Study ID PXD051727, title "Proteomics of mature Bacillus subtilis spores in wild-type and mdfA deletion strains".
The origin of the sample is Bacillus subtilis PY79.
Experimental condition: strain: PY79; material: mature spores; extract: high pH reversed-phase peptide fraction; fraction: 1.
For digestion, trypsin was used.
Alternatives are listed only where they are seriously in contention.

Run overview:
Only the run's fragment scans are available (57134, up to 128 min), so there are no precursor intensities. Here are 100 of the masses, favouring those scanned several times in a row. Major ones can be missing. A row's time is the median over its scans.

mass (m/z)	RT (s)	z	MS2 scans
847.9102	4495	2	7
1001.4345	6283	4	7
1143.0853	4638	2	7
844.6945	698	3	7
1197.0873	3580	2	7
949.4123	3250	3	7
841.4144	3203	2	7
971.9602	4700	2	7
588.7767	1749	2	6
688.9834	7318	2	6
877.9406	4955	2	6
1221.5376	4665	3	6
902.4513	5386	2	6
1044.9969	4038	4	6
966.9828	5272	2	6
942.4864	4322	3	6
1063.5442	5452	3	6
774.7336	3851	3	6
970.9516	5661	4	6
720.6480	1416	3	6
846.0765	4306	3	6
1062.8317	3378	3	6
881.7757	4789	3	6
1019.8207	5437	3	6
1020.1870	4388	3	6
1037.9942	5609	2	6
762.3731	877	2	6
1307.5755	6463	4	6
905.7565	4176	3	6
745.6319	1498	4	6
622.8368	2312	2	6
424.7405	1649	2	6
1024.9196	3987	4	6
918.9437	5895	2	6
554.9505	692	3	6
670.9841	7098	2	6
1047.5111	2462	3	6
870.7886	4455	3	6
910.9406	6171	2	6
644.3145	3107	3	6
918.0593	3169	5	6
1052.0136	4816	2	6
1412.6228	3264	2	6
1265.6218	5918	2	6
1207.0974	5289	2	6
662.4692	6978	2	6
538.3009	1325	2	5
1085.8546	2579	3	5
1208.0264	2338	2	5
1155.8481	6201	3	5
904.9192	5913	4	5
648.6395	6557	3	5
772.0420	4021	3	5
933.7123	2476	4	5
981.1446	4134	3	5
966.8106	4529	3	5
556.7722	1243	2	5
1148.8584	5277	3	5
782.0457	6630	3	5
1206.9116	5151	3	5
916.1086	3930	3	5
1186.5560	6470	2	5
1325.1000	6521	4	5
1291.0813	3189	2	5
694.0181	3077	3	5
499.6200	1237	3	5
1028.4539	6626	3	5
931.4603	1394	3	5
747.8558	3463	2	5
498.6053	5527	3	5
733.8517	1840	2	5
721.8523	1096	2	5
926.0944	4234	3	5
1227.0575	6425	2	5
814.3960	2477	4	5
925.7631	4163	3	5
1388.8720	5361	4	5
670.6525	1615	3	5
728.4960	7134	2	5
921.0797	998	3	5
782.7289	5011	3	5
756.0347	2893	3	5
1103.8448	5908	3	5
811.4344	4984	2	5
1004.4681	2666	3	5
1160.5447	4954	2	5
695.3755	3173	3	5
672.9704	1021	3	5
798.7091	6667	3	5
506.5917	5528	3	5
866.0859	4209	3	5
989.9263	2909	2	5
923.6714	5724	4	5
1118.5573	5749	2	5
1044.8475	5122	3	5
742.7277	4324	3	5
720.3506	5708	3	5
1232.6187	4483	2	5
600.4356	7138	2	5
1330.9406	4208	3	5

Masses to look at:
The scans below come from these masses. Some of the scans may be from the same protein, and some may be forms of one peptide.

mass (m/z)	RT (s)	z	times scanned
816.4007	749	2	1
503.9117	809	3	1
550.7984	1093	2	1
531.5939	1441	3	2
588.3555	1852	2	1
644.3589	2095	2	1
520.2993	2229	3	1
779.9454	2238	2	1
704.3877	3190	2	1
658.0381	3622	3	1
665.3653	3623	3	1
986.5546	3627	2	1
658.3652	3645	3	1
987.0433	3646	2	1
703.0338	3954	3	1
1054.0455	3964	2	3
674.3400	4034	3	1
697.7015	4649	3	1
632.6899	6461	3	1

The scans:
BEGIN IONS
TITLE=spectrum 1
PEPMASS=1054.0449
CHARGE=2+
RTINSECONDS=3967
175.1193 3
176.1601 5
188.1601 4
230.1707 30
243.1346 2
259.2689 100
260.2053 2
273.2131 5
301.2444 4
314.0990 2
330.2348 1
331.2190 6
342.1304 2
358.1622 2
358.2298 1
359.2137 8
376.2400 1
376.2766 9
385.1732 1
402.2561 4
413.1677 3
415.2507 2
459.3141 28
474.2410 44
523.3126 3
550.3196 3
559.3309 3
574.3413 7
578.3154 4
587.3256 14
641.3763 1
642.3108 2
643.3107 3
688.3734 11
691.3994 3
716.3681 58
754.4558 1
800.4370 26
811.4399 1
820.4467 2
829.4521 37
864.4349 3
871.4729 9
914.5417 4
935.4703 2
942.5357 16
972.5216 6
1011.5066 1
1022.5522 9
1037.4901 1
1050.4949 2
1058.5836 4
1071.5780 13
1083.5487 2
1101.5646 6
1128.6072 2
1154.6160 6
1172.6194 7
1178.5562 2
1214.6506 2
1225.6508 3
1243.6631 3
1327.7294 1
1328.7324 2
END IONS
Best match: [TMT6plex]-EDLELIETAPEDM[Oxidation]K[TMT6plex]
Match probability: 99%
Also possible: n/a
Protein: Aspartate--tRNA(Asp/Asn) ligase (aspS, O32038)
Matched peaks:
y1 +K[TMT6plex] 376.2766
y2 +M[Oxidation] 523.3126
y5 +PED 864.4349
y6 +A 935.4703
b1 +[TMT6plex]-E 359.2137
b2 +D 474.2410
b3 +L 587.3256
b4 +E 716.3681
b5 +L 829.4521
b6 +I 942.5357
b7 +E 1071.5780
b8 +T 1172.6194
b9 +A 1243.6631
y2-CH4SO 459.3141
y3-CH4SO 574.3413
y5-CH4SO 800.4370
y6-CH4SO 871.4729
y7-CH4SO 972.5216
y8-CH4SO 1101.5646
y9-CH4SO 1214.6506
y10-CH4SO 1327.7294
b5-H2O 811.4399
b8-H2O 1154.6160
b9-H2O 1225.6508
a1 331.2190
a3 559.3309
a4 688.3734
a6 914.5417
int. LE 243.1346
int. PED 342.1304
int. DLE 358.1622
int. APED 413.1677
intact tag 230.1707
y10-CH4SO M+1 1328.7324

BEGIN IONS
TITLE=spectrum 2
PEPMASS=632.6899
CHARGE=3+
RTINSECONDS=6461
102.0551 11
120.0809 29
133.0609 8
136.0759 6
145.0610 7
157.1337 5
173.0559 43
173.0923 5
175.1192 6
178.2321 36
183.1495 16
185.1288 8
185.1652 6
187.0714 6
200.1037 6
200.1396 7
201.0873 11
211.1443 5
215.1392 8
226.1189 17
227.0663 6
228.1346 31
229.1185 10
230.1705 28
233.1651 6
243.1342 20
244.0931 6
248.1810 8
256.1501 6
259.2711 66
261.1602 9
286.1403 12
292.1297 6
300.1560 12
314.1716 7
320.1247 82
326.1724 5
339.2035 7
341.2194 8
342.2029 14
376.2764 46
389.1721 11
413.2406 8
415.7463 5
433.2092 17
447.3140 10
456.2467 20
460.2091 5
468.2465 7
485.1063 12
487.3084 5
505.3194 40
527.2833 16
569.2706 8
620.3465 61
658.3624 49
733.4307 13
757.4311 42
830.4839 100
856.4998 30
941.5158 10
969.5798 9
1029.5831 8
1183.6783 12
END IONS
Best match: unassigned

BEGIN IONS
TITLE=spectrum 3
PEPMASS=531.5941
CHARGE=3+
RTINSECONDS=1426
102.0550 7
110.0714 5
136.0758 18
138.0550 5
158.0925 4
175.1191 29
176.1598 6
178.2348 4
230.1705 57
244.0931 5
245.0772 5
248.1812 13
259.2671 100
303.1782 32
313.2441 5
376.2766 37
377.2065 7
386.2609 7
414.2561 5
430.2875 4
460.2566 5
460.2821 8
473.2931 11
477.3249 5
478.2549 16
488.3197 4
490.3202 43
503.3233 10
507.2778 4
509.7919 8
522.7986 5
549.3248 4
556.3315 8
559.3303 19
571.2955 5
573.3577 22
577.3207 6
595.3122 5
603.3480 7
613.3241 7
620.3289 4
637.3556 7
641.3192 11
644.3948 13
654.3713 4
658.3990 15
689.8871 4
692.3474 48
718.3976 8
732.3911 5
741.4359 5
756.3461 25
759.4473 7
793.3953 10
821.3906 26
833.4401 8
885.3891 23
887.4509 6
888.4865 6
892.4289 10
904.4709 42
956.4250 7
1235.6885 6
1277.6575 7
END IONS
Best match: [TMT6plex]-M[Oxidation]TYDEAM[Oxidation]NK[TMT6plex]
Match probability: 99%
Also possible: n/a
Protein: Aspartate--tRNA(Asp/Asn) ligase (aspS, O32038)
Matched peaks:
y1 +K[TMT6plex] 376.2766
y2 +N 490.3202
y3 +M[Oxidation] 637.3556
b1 +[TMT6plex]-M[Oxidation] 377.2065
b2 +T 478.2549
b3 +Y 641.3192
b4 +D 756.3461
b5 +E 885.3891
b6 +A 956.4250
y2-NH3 473.2931
y3-CH4SO 573.3577
y3-NH3 620.3289
y4-CH4SO 644.3948
b2-CH4SO 414.2561
b3-CH4SO 577.3207
b4-CH4SO 692.3474
b5-CH4SO 821.3906
b6-CH4SO 892.4289
a3 613.3241
immonium E 102.0550
immonium Y 136.0758
intact tag 230.1705
Probably co-isolated: [TMT6plex]-TEVVTER, charge 2, m/z 531.80; its peaks: y1 175.1191, b3 559.3303, y5 603.3480, b4 658.3990, y6 732.3911, b5 759.4473, b6 888.4865

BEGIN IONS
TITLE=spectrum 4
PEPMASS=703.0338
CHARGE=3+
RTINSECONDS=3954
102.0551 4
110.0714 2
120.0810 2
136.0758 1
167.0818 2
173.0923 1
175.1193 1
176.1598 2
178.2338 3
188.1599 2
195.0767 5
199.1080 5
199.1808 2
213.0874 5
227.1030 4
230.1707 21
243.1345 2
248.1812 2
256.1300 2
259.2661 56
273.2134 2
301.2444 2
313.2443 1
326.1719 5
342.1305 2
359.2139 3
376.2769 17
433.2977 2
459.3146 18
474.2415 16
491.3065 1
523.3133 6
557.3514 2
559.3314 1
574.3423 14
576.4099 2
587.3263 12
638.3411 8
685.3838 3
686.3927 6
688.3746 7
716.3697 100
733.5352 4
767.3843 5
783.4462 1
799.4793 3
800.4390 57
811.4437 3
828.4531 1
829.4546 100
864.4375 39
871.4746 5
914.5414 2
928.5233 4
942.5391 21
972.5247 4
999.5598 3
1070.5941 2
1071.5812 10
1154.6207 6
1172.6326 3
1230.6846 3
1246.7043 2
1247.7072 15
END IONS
The same neutral mass as scan 1, in a different charge state and at about the same time. The peaks in common include scan 1's b4, b5, b6, b7, b8, y1, y2 and y5.
Best match: [TMT6plex]-EDLELIETAPEDM[Oxidation]K[TMT6plex]
Match probability: 99%
Also possible: n/a
Protein: Aspartate--tRNA(Asp/Asn) ligase (aspS, O32038)
Matched peaks:
y1 +K[TMT6plex] 376.2769
y2 +M[Oxidation] 523.3133
y3 +D 638.3411
y4 +E 767.3843
y5 +P 864.4375
b1 +[TMT6plex]-E 359.2139
b2 +D 474.2415
b3 +L 587.3263
b4 +E 716.3697
b5 +L 829.4546
b6 +I 942.5391
b7 +E 1071.5812
b8 +T 1172.6326
y2-CH4SO 459.3146
y3-CH4SO 574.3423
y5-CH4SO 800.4390
y6-CH4SO 871.4746
y7-CH4SO 972.5247
b5-H2O 811.4437
b8-H2O 1154.6207
a3 559.3314
a4 688.3746
a6 914.5414
int. TA 173.0923
int. PE-CO 199.1080
int. PE 227.1030
int. LE 243.1345
int. PED 342.1305
immonium E 102.0551
intact tag 230.1707

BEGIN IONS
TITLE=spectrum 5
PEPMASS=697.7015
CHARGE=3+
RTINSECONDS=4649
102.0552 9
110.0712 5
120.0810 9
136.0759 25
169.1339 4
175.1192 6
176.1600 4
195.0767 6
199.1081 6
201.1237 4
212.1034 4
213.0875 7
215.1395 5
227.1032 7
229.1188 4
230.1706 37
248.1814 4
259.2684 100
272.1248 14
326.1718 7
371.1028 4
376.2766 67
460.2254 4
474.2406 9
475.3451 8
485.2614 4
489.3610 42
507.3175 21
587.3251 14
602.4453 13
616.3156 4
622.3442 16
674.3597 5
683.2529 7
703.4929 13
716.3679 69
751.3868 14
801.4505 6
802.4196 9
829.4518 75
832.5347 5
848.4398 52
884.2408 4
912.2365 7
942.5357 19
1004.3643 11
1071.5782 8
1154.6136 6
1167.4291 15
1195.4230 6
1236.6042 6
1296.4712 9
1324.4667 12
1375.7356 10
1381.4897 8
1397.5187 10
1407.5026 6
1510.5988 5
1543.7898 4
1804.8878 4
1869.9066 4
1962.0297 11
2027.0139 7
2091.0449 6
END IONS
Compared with scan 1, the neutral mass is about 15.99 Da lighter. Shared peaks include that scan's b2, b3, b4, b5, b6, b7 and y1. Moved by the same mass: scan 1's y2 to 507.3175, y5 to 848.4398.
Best match: [TMT6plex]-EDLELIETAPEDMK[TMT6plex]
Match probability: 99%
Also possible: n/a
Protein: Aspartate--tRNA(Asp/Asn) ligase (aspS, O32038)
Matched peaks:
y1 +K[TMT6plex] 376.2766
y2 +M 507.3175
y3 +D 622.3442
y4 +E 751.3868
y5 +P 848.4398
y10 1375.7356
b2 +[TMT6plex]-ED 474.2406
b3 +L 587.3251
b4 +E 716.3679
b5 +L 829.4518
b6 +I 942.5357
b7 +E 1071.5782
b8-H2O 1154.6136
int. PE-CO 199.1081
int. DL-CO 201.1237
int. PE 227.1032
int. DL 229.1188
int. ELIE 485.2614
immonium E 102.0552
intact tag 230.1706

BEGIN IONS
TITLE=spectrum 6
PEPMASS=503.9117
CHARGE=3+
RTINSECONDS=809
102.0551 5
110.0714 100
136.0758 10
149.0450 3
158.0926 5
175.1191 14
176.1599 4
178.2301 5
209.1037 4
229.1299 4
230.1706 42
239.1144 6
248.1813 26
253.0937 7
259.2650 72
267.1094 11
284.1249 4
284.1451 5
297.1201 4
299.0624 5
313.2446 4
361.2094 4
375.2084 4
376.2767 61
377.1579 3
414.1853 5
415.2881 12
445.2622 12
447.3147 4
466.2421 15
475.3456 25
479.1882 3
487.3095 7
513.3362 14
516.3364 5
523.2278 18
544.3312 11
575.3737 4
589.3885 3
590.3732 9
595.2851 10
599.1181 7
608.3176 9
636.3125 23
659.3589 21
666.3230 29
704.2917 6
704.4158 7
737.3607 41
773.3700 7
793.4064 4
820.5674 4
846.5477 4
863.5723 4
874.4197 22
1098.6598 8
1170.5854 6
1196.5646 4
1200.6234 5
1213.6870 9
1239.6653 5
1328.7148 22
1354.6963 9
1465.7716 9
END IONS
Best match: HEQGAIHAAEGYAR
Match probability: 99%
Also possible: n/a
Protein: Acetolactate synthase large subunit (ilvB, P37251)
Matched peaks:
y1 +R 175.1191
y4 +GYA 466.2421
y5 +E 595.2851
y6 +A 666.3230
y7 +A 737.3607
y8 +H 874.4197
b2 +HE 267.1094
b5 +QGA 523.2278
b6 +I 636.3125
b7 +H 773.3700
y1-NH3 158.0926
y2-NH3 229.1299
b3-H2O 377.1579
a2 239.1144
a6 608.3176
immonium E 102.0551
immonium H 110.0714
immonium Y 136.0758

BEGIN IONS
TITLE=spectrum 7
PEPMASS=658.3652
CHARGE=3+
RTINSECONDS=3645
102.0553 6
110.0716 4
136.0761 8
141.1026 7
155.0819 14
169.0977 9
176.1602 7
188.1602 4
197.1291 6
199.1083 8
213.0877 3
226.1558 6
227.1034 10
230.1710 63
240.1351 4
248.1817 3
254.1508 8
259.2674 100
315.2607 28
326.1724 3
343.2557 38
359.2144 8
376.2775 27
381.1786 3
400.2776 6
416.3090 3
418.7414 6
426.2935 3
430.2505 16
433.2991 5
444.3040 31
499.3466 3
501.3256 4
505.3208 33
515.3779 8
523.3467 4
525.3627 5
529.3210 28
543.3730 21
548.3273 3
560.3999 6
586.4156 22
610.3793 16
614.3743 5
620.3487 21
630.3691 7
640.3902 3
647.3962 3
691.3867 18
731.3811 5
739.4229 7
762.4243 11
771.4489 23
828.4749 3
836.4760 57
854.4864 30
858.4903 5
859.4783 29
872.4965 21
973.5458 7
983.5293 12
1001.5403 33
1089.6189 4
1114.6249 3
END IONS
Best match: [TMT6plex]-EAVEITEIPAAN[Deamidated]EK[TMT6plex]
Match probability: 99%
Also possible: n/a
Protein: S-ribosylhomocysteine lyase (luxS, O34667)
Matched peaks:
y1 +K[TMT6plex] 376.2775
y2 +E 505.3208
y3 +N[Deamidated] 620.3487
y4 +A 691.3867
y5 +A 762.4243
y6 +P 859.4783
b1 +[TMT6plex]-E 359.2144
b2 +A 430.2505
b3 +V 529.3210
b5 +EI 771.4489
b6 +T 872.4965
b7 +E 1001.5403
b8 +I 1114.6249
b6-H2O 854.4864
b7-H2O 983.5293
a3 501.3256
a7 973.5458
int. PAA 240.1351
immonium E 102.0553
intact tag 230.1710

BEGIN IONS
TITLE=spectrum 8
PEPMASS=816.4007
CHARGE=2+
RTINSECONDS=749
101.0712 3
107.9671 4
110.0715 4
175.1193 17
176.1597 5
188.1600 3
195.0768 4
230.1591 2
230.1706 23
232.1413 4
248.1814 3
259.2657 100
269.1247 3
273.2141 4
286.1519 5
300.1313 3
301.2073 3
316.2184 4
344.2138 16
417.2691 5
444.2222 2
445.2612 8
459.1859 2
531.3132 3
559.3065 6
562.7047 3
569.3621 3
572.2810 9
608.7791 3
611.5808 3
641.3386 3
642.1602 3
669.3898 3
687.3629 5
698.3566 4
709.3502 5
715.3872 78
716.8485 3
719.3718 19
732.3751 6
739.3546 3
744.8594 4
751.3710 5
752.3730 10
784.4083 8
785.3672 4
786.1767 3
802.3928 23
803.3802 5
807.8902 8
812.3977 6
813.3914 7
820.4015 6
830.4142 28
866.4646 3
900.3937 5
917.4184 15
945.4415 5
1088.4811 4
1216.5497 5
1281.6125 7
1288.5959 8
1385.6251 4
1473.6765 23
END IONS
Best match: [TMT6plex]-NTNQDN[Deamidated]GNQLQR
Match probability: 99%
Also possible: n/a
Protein: Amino-acid permease RocE (rocE, P39137)
Matched peaks:
y1 +R 175.1193
y6 715.3872
y7 +N[Deamidated] 830.4142
y8 +D 945.4415
y11 +TNQ 1288.5959
b1 +[TMT6plex]-N 344.2138
b2 +T 445.2612
b3 +N 559.3065
b4 +Q 687.3629
b5 +D 802.3928
b6 +N[Deamidated] 917.4184
b8 +GN 1088.4811
b9 +Q 1216.5497
y2-NH3 286.1519
y5-NH3 641.3386
y6-NH3 698.3566
y7-NH3 813.3914
b5-NH3 785.3672
b6-NH3 900.3937
a1 316.2184
a2 417.2691
a3 531.3132
prec-NH3++ 807.8902
int. GNQ 300.1313
int. TNQD 459.1859
immonium Q 101.0712
intact tag 230.1706

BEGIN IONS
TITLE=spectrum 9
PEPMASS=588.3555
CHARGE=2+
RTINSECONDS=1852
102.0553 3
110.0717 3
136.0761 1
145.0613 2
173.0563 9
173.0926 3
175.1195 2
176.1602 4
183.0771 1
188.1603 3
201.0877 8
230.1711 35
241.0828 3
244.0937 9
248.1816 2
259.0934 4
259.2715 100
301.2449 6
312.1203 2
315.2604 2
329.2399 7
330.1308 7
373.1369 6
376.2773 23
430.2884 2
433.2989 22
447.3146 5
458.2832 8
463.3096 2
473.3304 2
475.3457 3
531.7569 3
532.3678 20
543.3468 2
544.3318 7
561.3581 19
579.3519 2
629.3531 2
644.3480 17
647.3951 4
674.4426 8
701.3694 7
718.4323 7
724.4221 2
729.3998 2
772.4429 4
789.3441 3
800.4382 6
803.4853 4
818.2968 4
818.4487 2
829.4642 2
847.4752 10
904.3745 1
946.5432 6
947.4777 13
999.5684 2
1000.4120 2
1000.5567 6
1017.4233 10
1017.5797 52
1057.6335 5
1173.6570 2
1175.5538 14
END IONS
Best match: [TMT6plex]-VEADGVK[TMT6plex]
Match probability: 99%
Also possible: n/a
Protein: Aspartate--tRNA(Asp/Asn) ligase (aspS, O32038)
Matched peaks:
y1 +K[TMT6plex] 376.2773
y2 +V 475.3457
y3 +G 532.3678
y4 +D 647.3951
y5 +A 718.4323
y6 +E 847.4752
b1 +[TMT6plex]-V 329.2399
b2 +E 458.2832
b4 +AD 644.3480
b5 +G 701.3694
b6 +V 800.4382
y6-H2O 829.4642
a1 301.2449
a2 430.2884
a6 772.4429
prec-H2O++ 579.3519
int. ADG 244.0937
int. EADG 373.1369
immonium E 102.0553
intact tag 230.1711

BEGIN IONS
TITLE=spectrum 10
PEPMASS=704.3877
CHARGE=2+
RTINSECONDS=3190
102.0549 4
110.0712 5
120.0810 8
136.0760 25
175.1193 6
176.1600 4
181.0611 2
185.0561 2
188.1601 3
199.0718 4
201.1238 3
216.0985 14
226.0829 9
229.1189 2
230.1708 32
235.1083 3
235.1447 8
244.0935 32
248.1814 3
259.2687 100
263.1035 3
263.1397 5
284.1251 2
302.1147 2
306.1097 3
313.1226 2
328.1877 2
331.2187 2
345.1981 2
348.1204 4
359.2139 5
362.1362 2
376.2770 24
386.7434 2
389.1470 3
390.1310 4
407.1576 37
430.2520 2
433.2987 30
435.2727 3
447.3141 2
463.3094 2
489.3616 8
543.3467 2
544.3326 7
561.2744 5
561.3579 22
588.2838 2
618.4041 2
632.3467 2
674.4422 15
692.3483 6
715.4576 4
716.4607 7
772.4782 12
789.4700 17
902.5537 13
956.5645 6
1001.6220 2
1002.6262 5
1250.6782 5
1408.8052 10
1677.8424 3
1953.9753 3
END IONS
Best match: NEYVLDIQGK[TMT6plex]
Match probability: 99%
Also possible: n/a
Protein: Aspartate--tRNA(Asp/Asn) ligase (aspS, O32038)
Matched peaks:
y1 +K[TMT6plex] 376.2770
y2 +G 433.2987
y3 +Q 561.3579
y4 +I 674.4422
y5 +D 789.4700
y6 +L 902.5537
y7 +V 1001.6220
b2 +NE 244.0935
b3 +Y 407.1576
y3-H2O 543.3467
y3-NH3 544.3326
b2-H2O 226.0829
b3-H2O 389.1470
b3-NH3 390.1310
a2 216.0985
int. LD-CO 201.1238
int. LD 229.1189
int. YV-CO 235.1447
int. YV 263.1397
int. VLD 328.1877
immonium E 102.0549
immonium Y 136.0760
intact tag 230.1708

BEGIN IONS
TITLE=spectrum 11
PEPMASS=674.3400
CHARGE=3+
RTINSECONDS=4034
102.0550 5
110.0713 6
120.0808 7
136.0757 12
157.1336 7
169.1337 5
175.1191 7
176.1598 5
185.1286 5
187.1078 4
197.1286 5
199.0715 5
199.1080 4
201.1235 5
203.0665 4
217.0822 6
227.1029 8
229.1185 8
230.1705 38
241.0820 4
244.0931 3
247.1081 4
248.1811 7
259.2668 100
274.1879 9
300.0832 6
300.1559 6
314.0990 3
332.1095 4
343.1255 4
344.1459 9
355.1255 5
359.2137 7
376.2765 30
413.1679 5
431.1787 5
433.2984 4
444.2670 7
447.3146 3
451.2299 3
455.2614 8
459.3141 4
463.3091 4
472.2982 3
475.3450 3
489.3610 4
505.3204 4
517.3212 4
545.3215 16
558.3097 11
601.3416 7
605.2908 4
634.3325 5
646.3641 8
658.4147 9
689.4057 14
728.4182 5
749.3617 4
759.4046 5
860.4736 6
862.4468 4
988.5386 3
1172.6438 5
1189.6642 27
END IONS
Best match: [TMT6plex]-PFAISDQAEEVSEDVR
Match probability: 85%
Also possible: n/a
Protein: Aspartate--tRNA(Asp/Asn) ligase (aspS, O32038)
Matched peaks:
y1 +R 175.1191
y2 +V 274.1879
y5 +SED 605.2908
b4 658.4147
b6 +SD 860.4736
b7 +Q 988.5386
immonium E 102.0550
immonium F 120.0808
intact tag 230.1705

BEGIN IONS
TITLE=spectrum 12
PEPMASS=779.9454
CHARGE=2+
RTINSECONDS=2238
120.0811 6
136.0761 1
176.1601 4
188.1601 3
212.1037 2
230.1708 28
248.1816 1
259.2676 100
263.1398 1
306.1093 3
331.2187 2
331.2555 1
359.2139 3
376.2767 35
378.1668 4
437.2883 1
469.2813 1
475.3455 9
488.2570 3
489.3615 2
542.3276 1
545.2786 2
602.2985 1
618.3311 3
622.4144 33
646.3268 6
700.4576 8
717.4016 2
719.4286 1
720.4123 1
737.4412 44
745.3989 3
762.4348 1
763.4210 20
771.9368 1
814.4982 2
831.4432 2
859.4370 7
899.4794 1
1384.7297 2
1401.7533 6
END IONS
Best match: [TMT6plex]-EEGTVNPNLK[TMT6plex]
Match probability: 99%
Also possible: n/a
Protein: Aspartate--tRNA(Asp/Asn) ligase (aspS, O32038)
Matched peaks:
y1 +K[TMT6plex] 376.2767
y2 +L 489.3615
y4 +PN 700.4576
y5 +N 814.4982
b1 +[TMT6plex]-E 359.2139
b2 +E 488.2570
b3 +G 545.2786
b4 +T 646.3268
b5 +V 745.3989
b6 +N 859.4370
a1 331.2187
a4 618.3311
a5 717.4016
a6 831.4432
intact tag 230.1708

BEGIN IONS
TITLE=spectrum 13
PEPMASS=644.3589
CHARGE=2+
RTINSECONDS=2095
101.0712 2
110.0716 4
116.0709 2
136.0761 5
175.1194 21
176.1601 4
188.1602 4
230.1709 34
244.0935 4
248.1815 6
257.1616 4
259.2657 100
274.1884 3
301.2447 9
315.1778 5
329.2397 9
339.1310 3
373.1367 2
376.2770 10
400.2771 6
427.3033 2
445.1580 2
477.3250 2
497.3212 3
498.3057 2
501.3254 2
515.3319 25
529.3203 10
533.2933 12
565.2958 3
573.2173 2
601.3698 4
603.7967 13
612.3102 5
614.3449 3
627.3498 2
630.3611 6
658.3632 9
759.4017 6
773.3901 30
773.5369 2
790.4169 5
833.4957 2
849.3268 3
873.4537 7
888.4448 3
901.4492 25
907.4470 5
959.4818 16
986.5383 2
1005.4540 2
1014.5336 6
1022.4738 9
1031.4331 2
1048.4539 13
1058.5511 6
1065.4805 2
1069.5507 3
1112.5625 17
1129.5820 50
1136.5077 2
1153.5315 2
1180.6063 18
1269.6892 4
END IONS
Best match: [TMT6plex]-VAEEDQIVR
Match probability: 99%
Also possible: n/a
Protein: Putative ring-cleaving dioxygenase MhqE (mhqE, O34543)
Matched peaks:
y1 +R 175.1194
y2 +V 274.1884
y4 +QI 515.3319
y5 +D 630.3611
y6 +E 759.4017
y7 +E 888.4448
y8 +A 959.4818
b1 +[TMT6plex]-V 329.2397
b2 +A 400.2771
b3 +E 529.3203
b4 +E 658.3632
b5 +D 773.3901
b6 +Q 901.4492
b7 +I 1014.5336
y2-NH3 257.1616
y4-H2O 497.3212
y4-NH3 498.3057
a1 301.2447
a3 501.3254
a6 873.4537
a7 986.5383
int. EDQ 373.1367
int. AEED 445.1580
immonium Q 101.0712
intact tag 230.1709

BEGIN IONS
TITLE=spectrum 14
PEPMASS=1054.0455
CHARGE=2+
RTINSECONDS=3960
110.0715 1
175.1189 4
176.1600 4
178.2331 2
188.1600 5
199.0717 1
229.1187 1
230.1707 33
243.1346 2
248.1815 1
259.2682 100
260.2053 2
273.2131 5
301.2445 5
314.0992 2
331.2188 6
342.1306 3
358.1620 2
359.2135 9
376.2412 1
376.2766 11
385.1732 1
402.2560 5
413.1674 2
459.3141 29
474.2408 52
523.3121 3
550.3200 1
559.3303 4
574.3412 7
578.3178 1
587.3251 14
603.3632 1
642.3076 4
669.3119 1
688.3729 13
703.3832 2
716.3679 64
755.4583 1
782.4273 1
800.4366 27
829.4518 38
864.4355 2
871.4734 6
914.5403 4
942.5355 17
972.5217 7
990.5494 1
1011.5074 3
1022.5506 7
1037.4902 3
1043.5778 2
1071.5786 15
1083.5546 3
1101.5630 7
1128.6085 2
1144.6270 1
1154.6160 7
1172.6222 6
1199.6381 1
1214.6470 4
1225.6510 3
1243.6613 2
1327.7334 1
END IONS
Same precursor as scan 1 and at about the same time. The peaks in common include scan 1's b5, b6, b7, b8, b9, y1, y2 and y5.
Best match: [TMT6plex]-EDLELIETAPEDM[Oxidation]K[TMT6plex]
Match probability: 99%
Also possible: n/a
Protein: Aspartate--tRNA(Asp/Asn) ligase (aspS, O32038)
Matched peaks:
y1 +K[TMT6plex] 376.2766
y2 +M[Oxidation] 523.3121
y5 +PED 864.4355
b1 +[TMT6plex]-E 359.2135
b2 +D 474.2408
b3 +L 587.3251
b4 +E 716.3679
b5 +L 829.4518
b6 +I 942.5355
b7 +E 1071.5786
b8 +T 1172.6222
b9 +A 1243.6613
y2-CH4SO 459.3141
y3-CH4SO 574.3412
y4-CH4SO 703.3832
y5-CH4SO 800.4366
y6-CH4SO 871.4734
y7-CH4SO 972.5217
y8-CH4SO 1101.5630
y9-CH4SO 1214.6470
y10-CH4SO 1327.7334
b8-H2O 1154.6160
b9-H2O 1225.6510
a1 331.2188
a3 559.3303
a4 688.3729
a6 914.5403
a7 1043.5778
a8 1144.6270
int. DL 229.1187
int. LE 243.1346
int. PED 342.1306
int. DLE 358.1620
int. APED 413.1674
intact tag 230.1707

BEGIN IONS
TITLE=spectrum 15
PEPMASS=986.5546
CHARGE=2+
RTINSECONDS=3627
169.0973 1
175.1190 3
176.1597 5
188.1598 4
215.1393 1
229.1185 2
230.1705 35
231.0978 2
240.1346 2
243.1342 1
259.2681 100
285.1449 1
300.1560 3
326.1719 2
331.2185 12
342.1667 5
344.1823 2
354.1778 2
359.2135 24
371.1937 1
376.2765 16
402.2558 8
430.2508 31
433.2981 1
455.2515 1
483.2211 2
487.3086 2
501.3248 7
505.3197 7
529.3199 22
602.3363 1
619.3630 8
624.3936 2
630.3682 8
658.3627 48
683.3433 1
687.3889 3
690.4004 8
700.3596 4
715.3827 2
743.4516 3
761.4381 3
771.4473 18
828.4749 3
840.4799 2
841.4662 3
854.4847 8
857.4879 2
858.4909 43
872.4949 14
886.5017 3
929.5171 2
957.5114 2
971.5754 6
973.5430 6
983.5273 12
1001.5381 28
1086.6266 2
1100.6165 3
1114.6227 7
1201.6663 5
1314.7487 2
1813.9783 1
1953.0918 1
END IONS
Relative to scan 7, the neutral mass is about 0.98 Da lighter. Shared peaks include scan 7's b2, b3, b5, b6, b7, b8, y1 and y2. Shifted by that mass: that scan's y3 to 619.3630, y4 to 690.4004, y5 to 761.4381, y6 to 858.4909.
Best match: [TMT6plex]-EAVEITEIPAANEK[TMT6plex]
Match probability: 99%
Also possible: n/a
Protein: S-ribosylhomocysteine lyase (luxS, O34667)
Matched peaks:
y1 +K[TMT6plex] 376.2765
y2 +E 505.3197
y3 +N 619.3630
y4 +A 690.4004
y5 +A 761.4381
y6 +P 858.4909
y7 +I 971.5754
y8 +E 1100.6165
y9 +T 1201.6663
y10 +I 1314.7487
b1 +[TMT6plex]-E 359.2135
b2 +A 430.2508
b3 +V 529.3199
b4 +E 658.3627
b5 +I 771.4473
b6 +T 872.4949
b7 +E 1001.5381
b8 +I 1114.6227
y2-H2O 487.3086
y3-NH3 602.3363
y6-H2O 840.4799
y6-NH3 841.4662
b6-H2O 854.4847
b7-H2O 983.5273
a1 331.2185
a2 402.2558
a3 501.3248
a4 630.3682
a5 743.4516
a7 973.5430
a8 1086.6266
int. PA 169.0973
int. IT 215.1393
int. VE 229.1185
int. TE 231.0978
int. PAA 240.1346
int. EI 243.1342
int. AVE 300.1560
int. EIT-H2O 326.1719
int. EIT 344.1823
int. PAAN 354.1778
int. PAANE 483.2211
intact tag 230.1705

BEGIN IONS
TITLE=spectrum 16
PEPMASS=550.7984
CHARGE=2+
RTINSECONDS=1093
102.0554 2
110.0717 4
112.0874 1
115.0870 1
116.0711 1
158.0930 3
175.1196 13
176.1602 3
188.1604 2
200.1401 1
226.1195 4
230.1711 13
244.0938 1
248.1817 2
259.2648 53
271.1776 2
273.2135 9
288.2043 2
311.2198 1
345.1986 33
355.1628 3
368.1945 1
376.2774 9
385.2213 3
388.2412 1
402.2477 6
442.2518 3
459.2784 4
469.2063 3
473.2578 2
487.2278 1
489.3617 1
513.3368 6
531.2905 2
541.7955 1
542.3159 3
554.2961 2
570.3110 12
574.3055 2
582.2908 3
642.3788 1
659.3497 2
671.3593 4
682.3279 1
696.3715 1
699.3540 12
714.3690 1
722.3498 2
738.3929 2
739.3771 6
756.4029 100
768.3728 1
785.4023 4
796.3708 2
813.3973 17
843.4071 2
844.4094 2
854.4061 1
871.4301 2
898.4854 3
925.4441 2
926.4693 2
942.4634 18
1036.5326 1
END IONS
Best match: [TMT6plex]-DPQENLR
Match probability: 99%
Also possible: n/a
Protein: Putative ring-cleaving dioxygenase MhqE (mhqE, O34543)
Matched peaks:
y1 +R 175.1196
y2 +L 288.2043
y3 +N 402.2477
y4 +E 531.2905
y5 +Q 659.3497
y6 +P 756.4029
b1 +[TMT6plex]-D 345.1986
b2 +P 442.2518
b3 +Q 570.3110
b4 +E 699.3540
b5 +N 813.3973
y1-NH3 158.0930
y2-NH3 271.1776
y3-NH3 385.2213
y6-H2O 738.3929
y6-NH3 739.3771
b4-NH3 682.3279
b5-NH3 796.3708
a3 542.3159
a4 671.3593
a5 785.4023
prec-H2O++ 541.7955
int. PQ 226.1195
int. EN 244.0938
int. PQE 355.1628
int. PQEN 469.2063
int. PQENL 582.2908
immonium E 102.0554
immonium R-NH3 112.0874
intact tag 230.1711

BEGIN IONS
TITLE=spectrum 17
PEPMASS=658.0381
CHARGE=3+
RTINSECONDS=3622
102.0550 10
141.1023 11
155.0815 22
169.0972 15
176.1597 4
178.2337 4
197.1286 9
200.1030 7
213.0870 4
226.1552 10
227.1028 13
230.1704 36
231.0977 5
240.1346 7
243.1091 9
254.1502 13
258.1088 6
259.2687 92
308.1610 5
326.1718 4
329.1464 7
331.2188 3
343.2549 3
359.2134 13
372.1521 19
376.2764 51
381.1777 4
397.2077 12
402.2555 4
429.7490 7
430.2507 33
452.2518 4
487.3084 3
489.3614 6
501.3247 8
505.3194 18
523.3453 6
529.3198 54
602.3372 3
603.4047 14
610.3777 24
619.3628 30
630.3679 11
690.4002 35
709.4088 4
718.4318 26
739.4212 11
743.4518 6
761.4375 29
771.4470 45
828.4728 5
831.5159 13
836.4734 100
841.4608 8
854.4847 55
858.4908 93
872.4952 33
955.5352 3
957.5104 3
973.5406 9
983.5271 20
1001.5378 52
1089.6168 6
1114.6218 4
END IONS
The same neutral mass as scan 15, in a different charge state and at about the same time. The peaks in common include that scan's b7, b8, y1, y2, y3, y4, y5 and y6.
Best match: [TMT6plex]-EAVEITEIPAANEK[TMT6plex]
Match probability: 99%
Also possible: n/a
Protein: S-ribosylhomocysteine lyase (luxS, O34667)
Matched peaks:
y1 +K[TMT6plex] 376.2764
y2 +E 505.3194
y3 +N 619.3628
y4 +A 690.4002
y5 +A 761.4375
y6 +P 858.4908
y6++ 429.7490
b1 +[TMT6plex]-E 359.2134
b2 +A 430.2507
b3 +V 529.3198
b5 +EI 771.4470
b6 +T 872.4952
b7 +E 1001.5378
b8 +I 1114.6218
y2-H2O 487.3084
y3-NH3 602.3372
y6-NH3 841.4608
b6-H2O 854.4847
b7-H2O 983.5271
a1 331.2188
a2 402.2555
a3 501.3247
a5 743.4518
a7 973.5406
int. PA-CO 141.1023
int. PA 169.0972
int. TE-H2O 213.0870
int. TE 231.0977
int. PAA 240.1346
immonium E 102.0550
intact tag 230.1704

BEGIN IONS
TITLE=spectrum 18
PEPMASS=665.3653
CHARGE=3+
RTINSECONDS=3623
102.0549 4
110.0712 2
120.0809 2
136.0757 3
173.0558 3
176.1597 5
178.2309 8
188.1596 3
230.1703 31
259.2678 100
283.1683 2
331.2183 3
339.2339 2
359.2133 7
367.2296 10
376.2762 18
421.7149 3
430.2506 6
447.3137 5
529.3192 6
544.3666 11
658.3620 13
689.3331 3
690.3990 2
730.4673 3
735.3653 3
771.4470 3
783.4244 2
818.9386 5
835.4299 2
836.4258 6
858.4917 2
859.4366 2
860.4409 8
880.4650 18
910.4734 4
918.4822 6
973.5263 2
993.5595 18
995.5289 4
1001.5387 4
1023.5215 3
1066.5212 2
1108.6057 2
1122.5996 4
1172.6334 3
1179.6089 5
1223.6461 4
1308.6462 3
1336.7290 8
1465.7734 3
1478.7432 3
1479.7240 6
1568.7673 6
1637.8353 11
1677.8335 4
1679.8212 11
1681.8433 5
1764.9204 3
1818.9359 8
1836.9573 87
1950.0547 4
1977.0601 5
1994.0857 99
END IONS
Best match: none found

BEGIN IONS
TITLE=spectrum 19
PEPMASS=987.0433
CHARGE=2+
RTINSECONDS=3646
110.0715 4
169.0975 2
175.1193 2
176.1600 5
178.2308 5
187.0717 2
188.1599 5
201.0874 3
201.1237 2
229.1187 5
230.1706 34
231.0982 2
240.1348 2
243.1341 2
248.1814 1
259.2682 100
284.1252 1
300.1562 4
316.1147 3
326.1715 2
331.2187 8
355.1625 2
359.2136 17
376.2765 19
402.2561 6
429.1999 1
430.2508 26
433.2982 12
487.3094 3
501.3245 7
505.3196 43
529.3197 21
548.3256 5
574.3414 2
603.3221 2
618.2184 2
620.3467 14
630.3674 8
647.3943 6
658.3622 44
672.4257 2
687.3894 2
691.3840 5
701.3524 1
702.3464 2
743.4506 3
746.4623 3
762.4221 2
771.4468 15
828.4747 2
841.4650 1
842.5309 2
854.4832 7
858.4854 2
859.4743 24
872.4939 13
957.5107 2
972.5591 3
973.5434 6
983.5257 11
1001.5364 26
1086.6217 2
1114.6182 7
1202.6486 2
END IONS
Same neutral mass as scan 7, in a different charge state and at about the same time. Recurring here: scan 7's b7, b8, y1, y2, y3, y4, y5 and y6.
Best match: [TMT6plex]-EAVEITEIPAAN[Deamidated]EK[TMT6plex]
Match probability: 99%
Also possible: n/a
Protein: S-ribosylhomocysteine lyase (luxS, O34667)
Matched peaks:
y1 +K[TMT6plex] 376.2765
y2 +E 505.3196
y3 +N[Deamidated] 620.3467
y4 +A 691.3840
y5 +A 762.4221
y6 +P 859.4743
y7 +I 972.5591
y9 +TE 1202.6486
b1 +[TMT6plex]-E 359.2136
b2 +A 430.2508
b3 +V 529.3197
b4 +E 658.3622
b5 +I 771.4468
b6 +T 872.4939
b7 +E 1001.5364
b8 +I 1114.6182
y2-H2O 487.3094
y3-NH3 603.3221
y6-H2O 841.4650
b6-H2O 854.4832
b7-H2O 983.5257
a1 331.2187
a2 402.2561
a3 501.3245
a4 630.3674
a5 743.4506
a7 973.5434
a8 1086.6217
int. PA 169.0975
int. AN[Deamidated] 187.0717
int. VE-CO 201.1237
int. VE 229.1187
int. TE 231.0982
int. PAA 240.1348
int. EI 243.1341
int. AVE 300.1562
int. AN[Deamidated]E 316.1147
int. PAAN[Deamidated] 355.1625
intact tag 230.1706

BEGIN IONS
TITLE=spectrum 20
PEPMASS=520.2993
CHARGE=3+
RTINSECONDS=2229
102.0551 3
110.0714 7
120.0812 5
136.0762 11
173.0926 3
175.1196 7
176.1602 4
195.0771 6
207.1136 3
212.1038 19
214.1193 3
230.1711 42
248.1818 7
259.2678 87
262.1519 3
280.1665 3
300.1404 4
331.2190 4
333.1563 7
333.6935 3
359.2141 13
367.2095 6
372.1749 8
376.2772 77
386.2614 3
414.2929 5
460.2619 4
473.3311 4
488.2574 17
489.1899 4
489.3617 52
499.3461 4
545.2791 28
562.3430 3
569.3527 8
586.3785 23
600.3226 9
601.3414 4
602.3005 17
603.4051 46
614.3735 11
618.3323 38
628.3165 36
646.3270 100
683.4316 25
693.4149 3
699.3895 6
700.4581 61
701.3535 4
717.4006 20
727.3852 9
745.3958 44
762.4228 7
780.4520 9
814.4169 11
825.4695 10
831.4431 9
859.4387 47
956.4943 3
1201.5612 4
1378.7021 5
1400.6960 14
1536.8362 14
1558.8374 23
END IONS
The same neutral mass as scan 12, at another charge and at about the same time. Shared peaks include scan 12's b2, b3, b4, b5, b6, y1, y2 and y4.
Best match: [TMT6plex]-EEGTVNPNLK[TMT6plex]
Match probability: 99%
Also possible: n/a
Protein: Aspartate--tRNA(Asp/Asn) ligase (aspS, O32038)
Matched peaks:
y1 +K[TMT6plex] 376.2772
y2 +L 489.3617
y3 +N 603.4051
y4 +P 700.4581
b1 +[TMT6plex]-E 359.2141
b2 +E 488.2574
b3 +G 545.2791
b4 +T 646.3270
b5 +V 745.3958
b6 +N 859.4387
b7 +P 956.4943
y3-NH3 586.3785
y4-NH3 683.4316
b4-H2O 628.3165
b5-H2O 727.3852
a1 331.2190
a2 460.2619
a4 618.3323
a5 717.4006
a6 831.4431
int. NP 212.1038
int. VN 214.1193
immonium E 102.0551
intact tag 230.1711

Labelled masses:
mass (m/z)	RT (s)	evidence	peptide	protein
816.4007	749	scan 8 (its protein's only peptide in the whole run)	[TMT6plex]-NTNQDN[Deamidated]GNQLQR	rocE (rests on one peptide)
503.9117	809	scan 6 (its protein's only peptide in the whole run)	HEQGAIHAAEGYAR	ilvB (rests on one peptide)
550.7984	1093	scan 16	[TMT6plex]-DPQENLR	mhqE
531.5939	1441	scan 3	[TMT6plex]-M[Oxidation]TYDEAM[Oxidation]NK[TMT6plex]	aspS
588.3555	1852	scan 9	[TMT6plex]-VEADGVK[TMT6plex]	aspS
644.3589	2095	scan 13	[TMT6plex]-VAEEDQIVR	mhqE
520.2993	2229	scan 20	[TMT6plex]-EEGTVNPNLK[TMT6plex]	aspS
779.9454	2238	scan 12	[TMT6plex]-EEGTVNPNLK[TMT6plex]	aspS
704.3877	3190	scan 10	NEYVLDIQGK[TMT6plex]	aspS
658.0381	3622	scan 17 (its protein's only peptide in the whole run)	[TMT6plex]-EAVEITEIPAANEK[TMT6plex]	luxS (rests on one peptide)
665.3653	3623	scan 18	unknown	-
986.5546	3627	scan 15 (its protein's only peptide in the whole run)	[TMT6plex]-EAVEITEIPAANEK[TMT6plex]	luxS (rests on one peptide)
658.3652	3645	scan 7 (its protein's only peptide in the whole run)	[TMT6plex]-EAVEITEIPAAN[Deamidated]EK[TMT6plex]	luxS (rests on one peptide)
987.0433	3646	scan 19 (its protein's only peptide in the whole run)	[TMT6plex]-EAVEITEIPAAN[Deamidated]EK[TMT6plex]	luxS (rests on one peptide)
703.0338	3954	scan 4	[TMT6plex]-EDLELIETAPEDM[Oxidation]K[TMT6plex]	aspS
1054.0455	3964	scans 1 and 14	[TMT6plex]-EDLELIETAPEDM[Oxidation]K[TMT6plex]	aspS
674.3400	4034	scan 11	[TMT6plex]-PFAISDQAEEVSEDVR	aspS
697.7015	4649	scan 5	[TMT6plex]-EDLELIETAPEDMK[TMT6plex]	aspS
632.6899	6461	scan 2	unknown	-

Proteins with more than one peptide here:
- Scans 1, 3, 4, 5, 9, 10, 11, 12, 14 and 20: 6 peptides of Aspartate--tRNA(Asp/Asn) ligase (aspS, O32038). These scans cover residues 68-77, 82-91, 112-127, 277-285, 361-367 and 460-473 of its 592 residues.
- Scans 13 and 16: 2 peptides of Putative ring-cleaving dioxygenase MhqE (mhqE, O34543). These scans cover residues 15-21 and 177-185 of its 303 residues.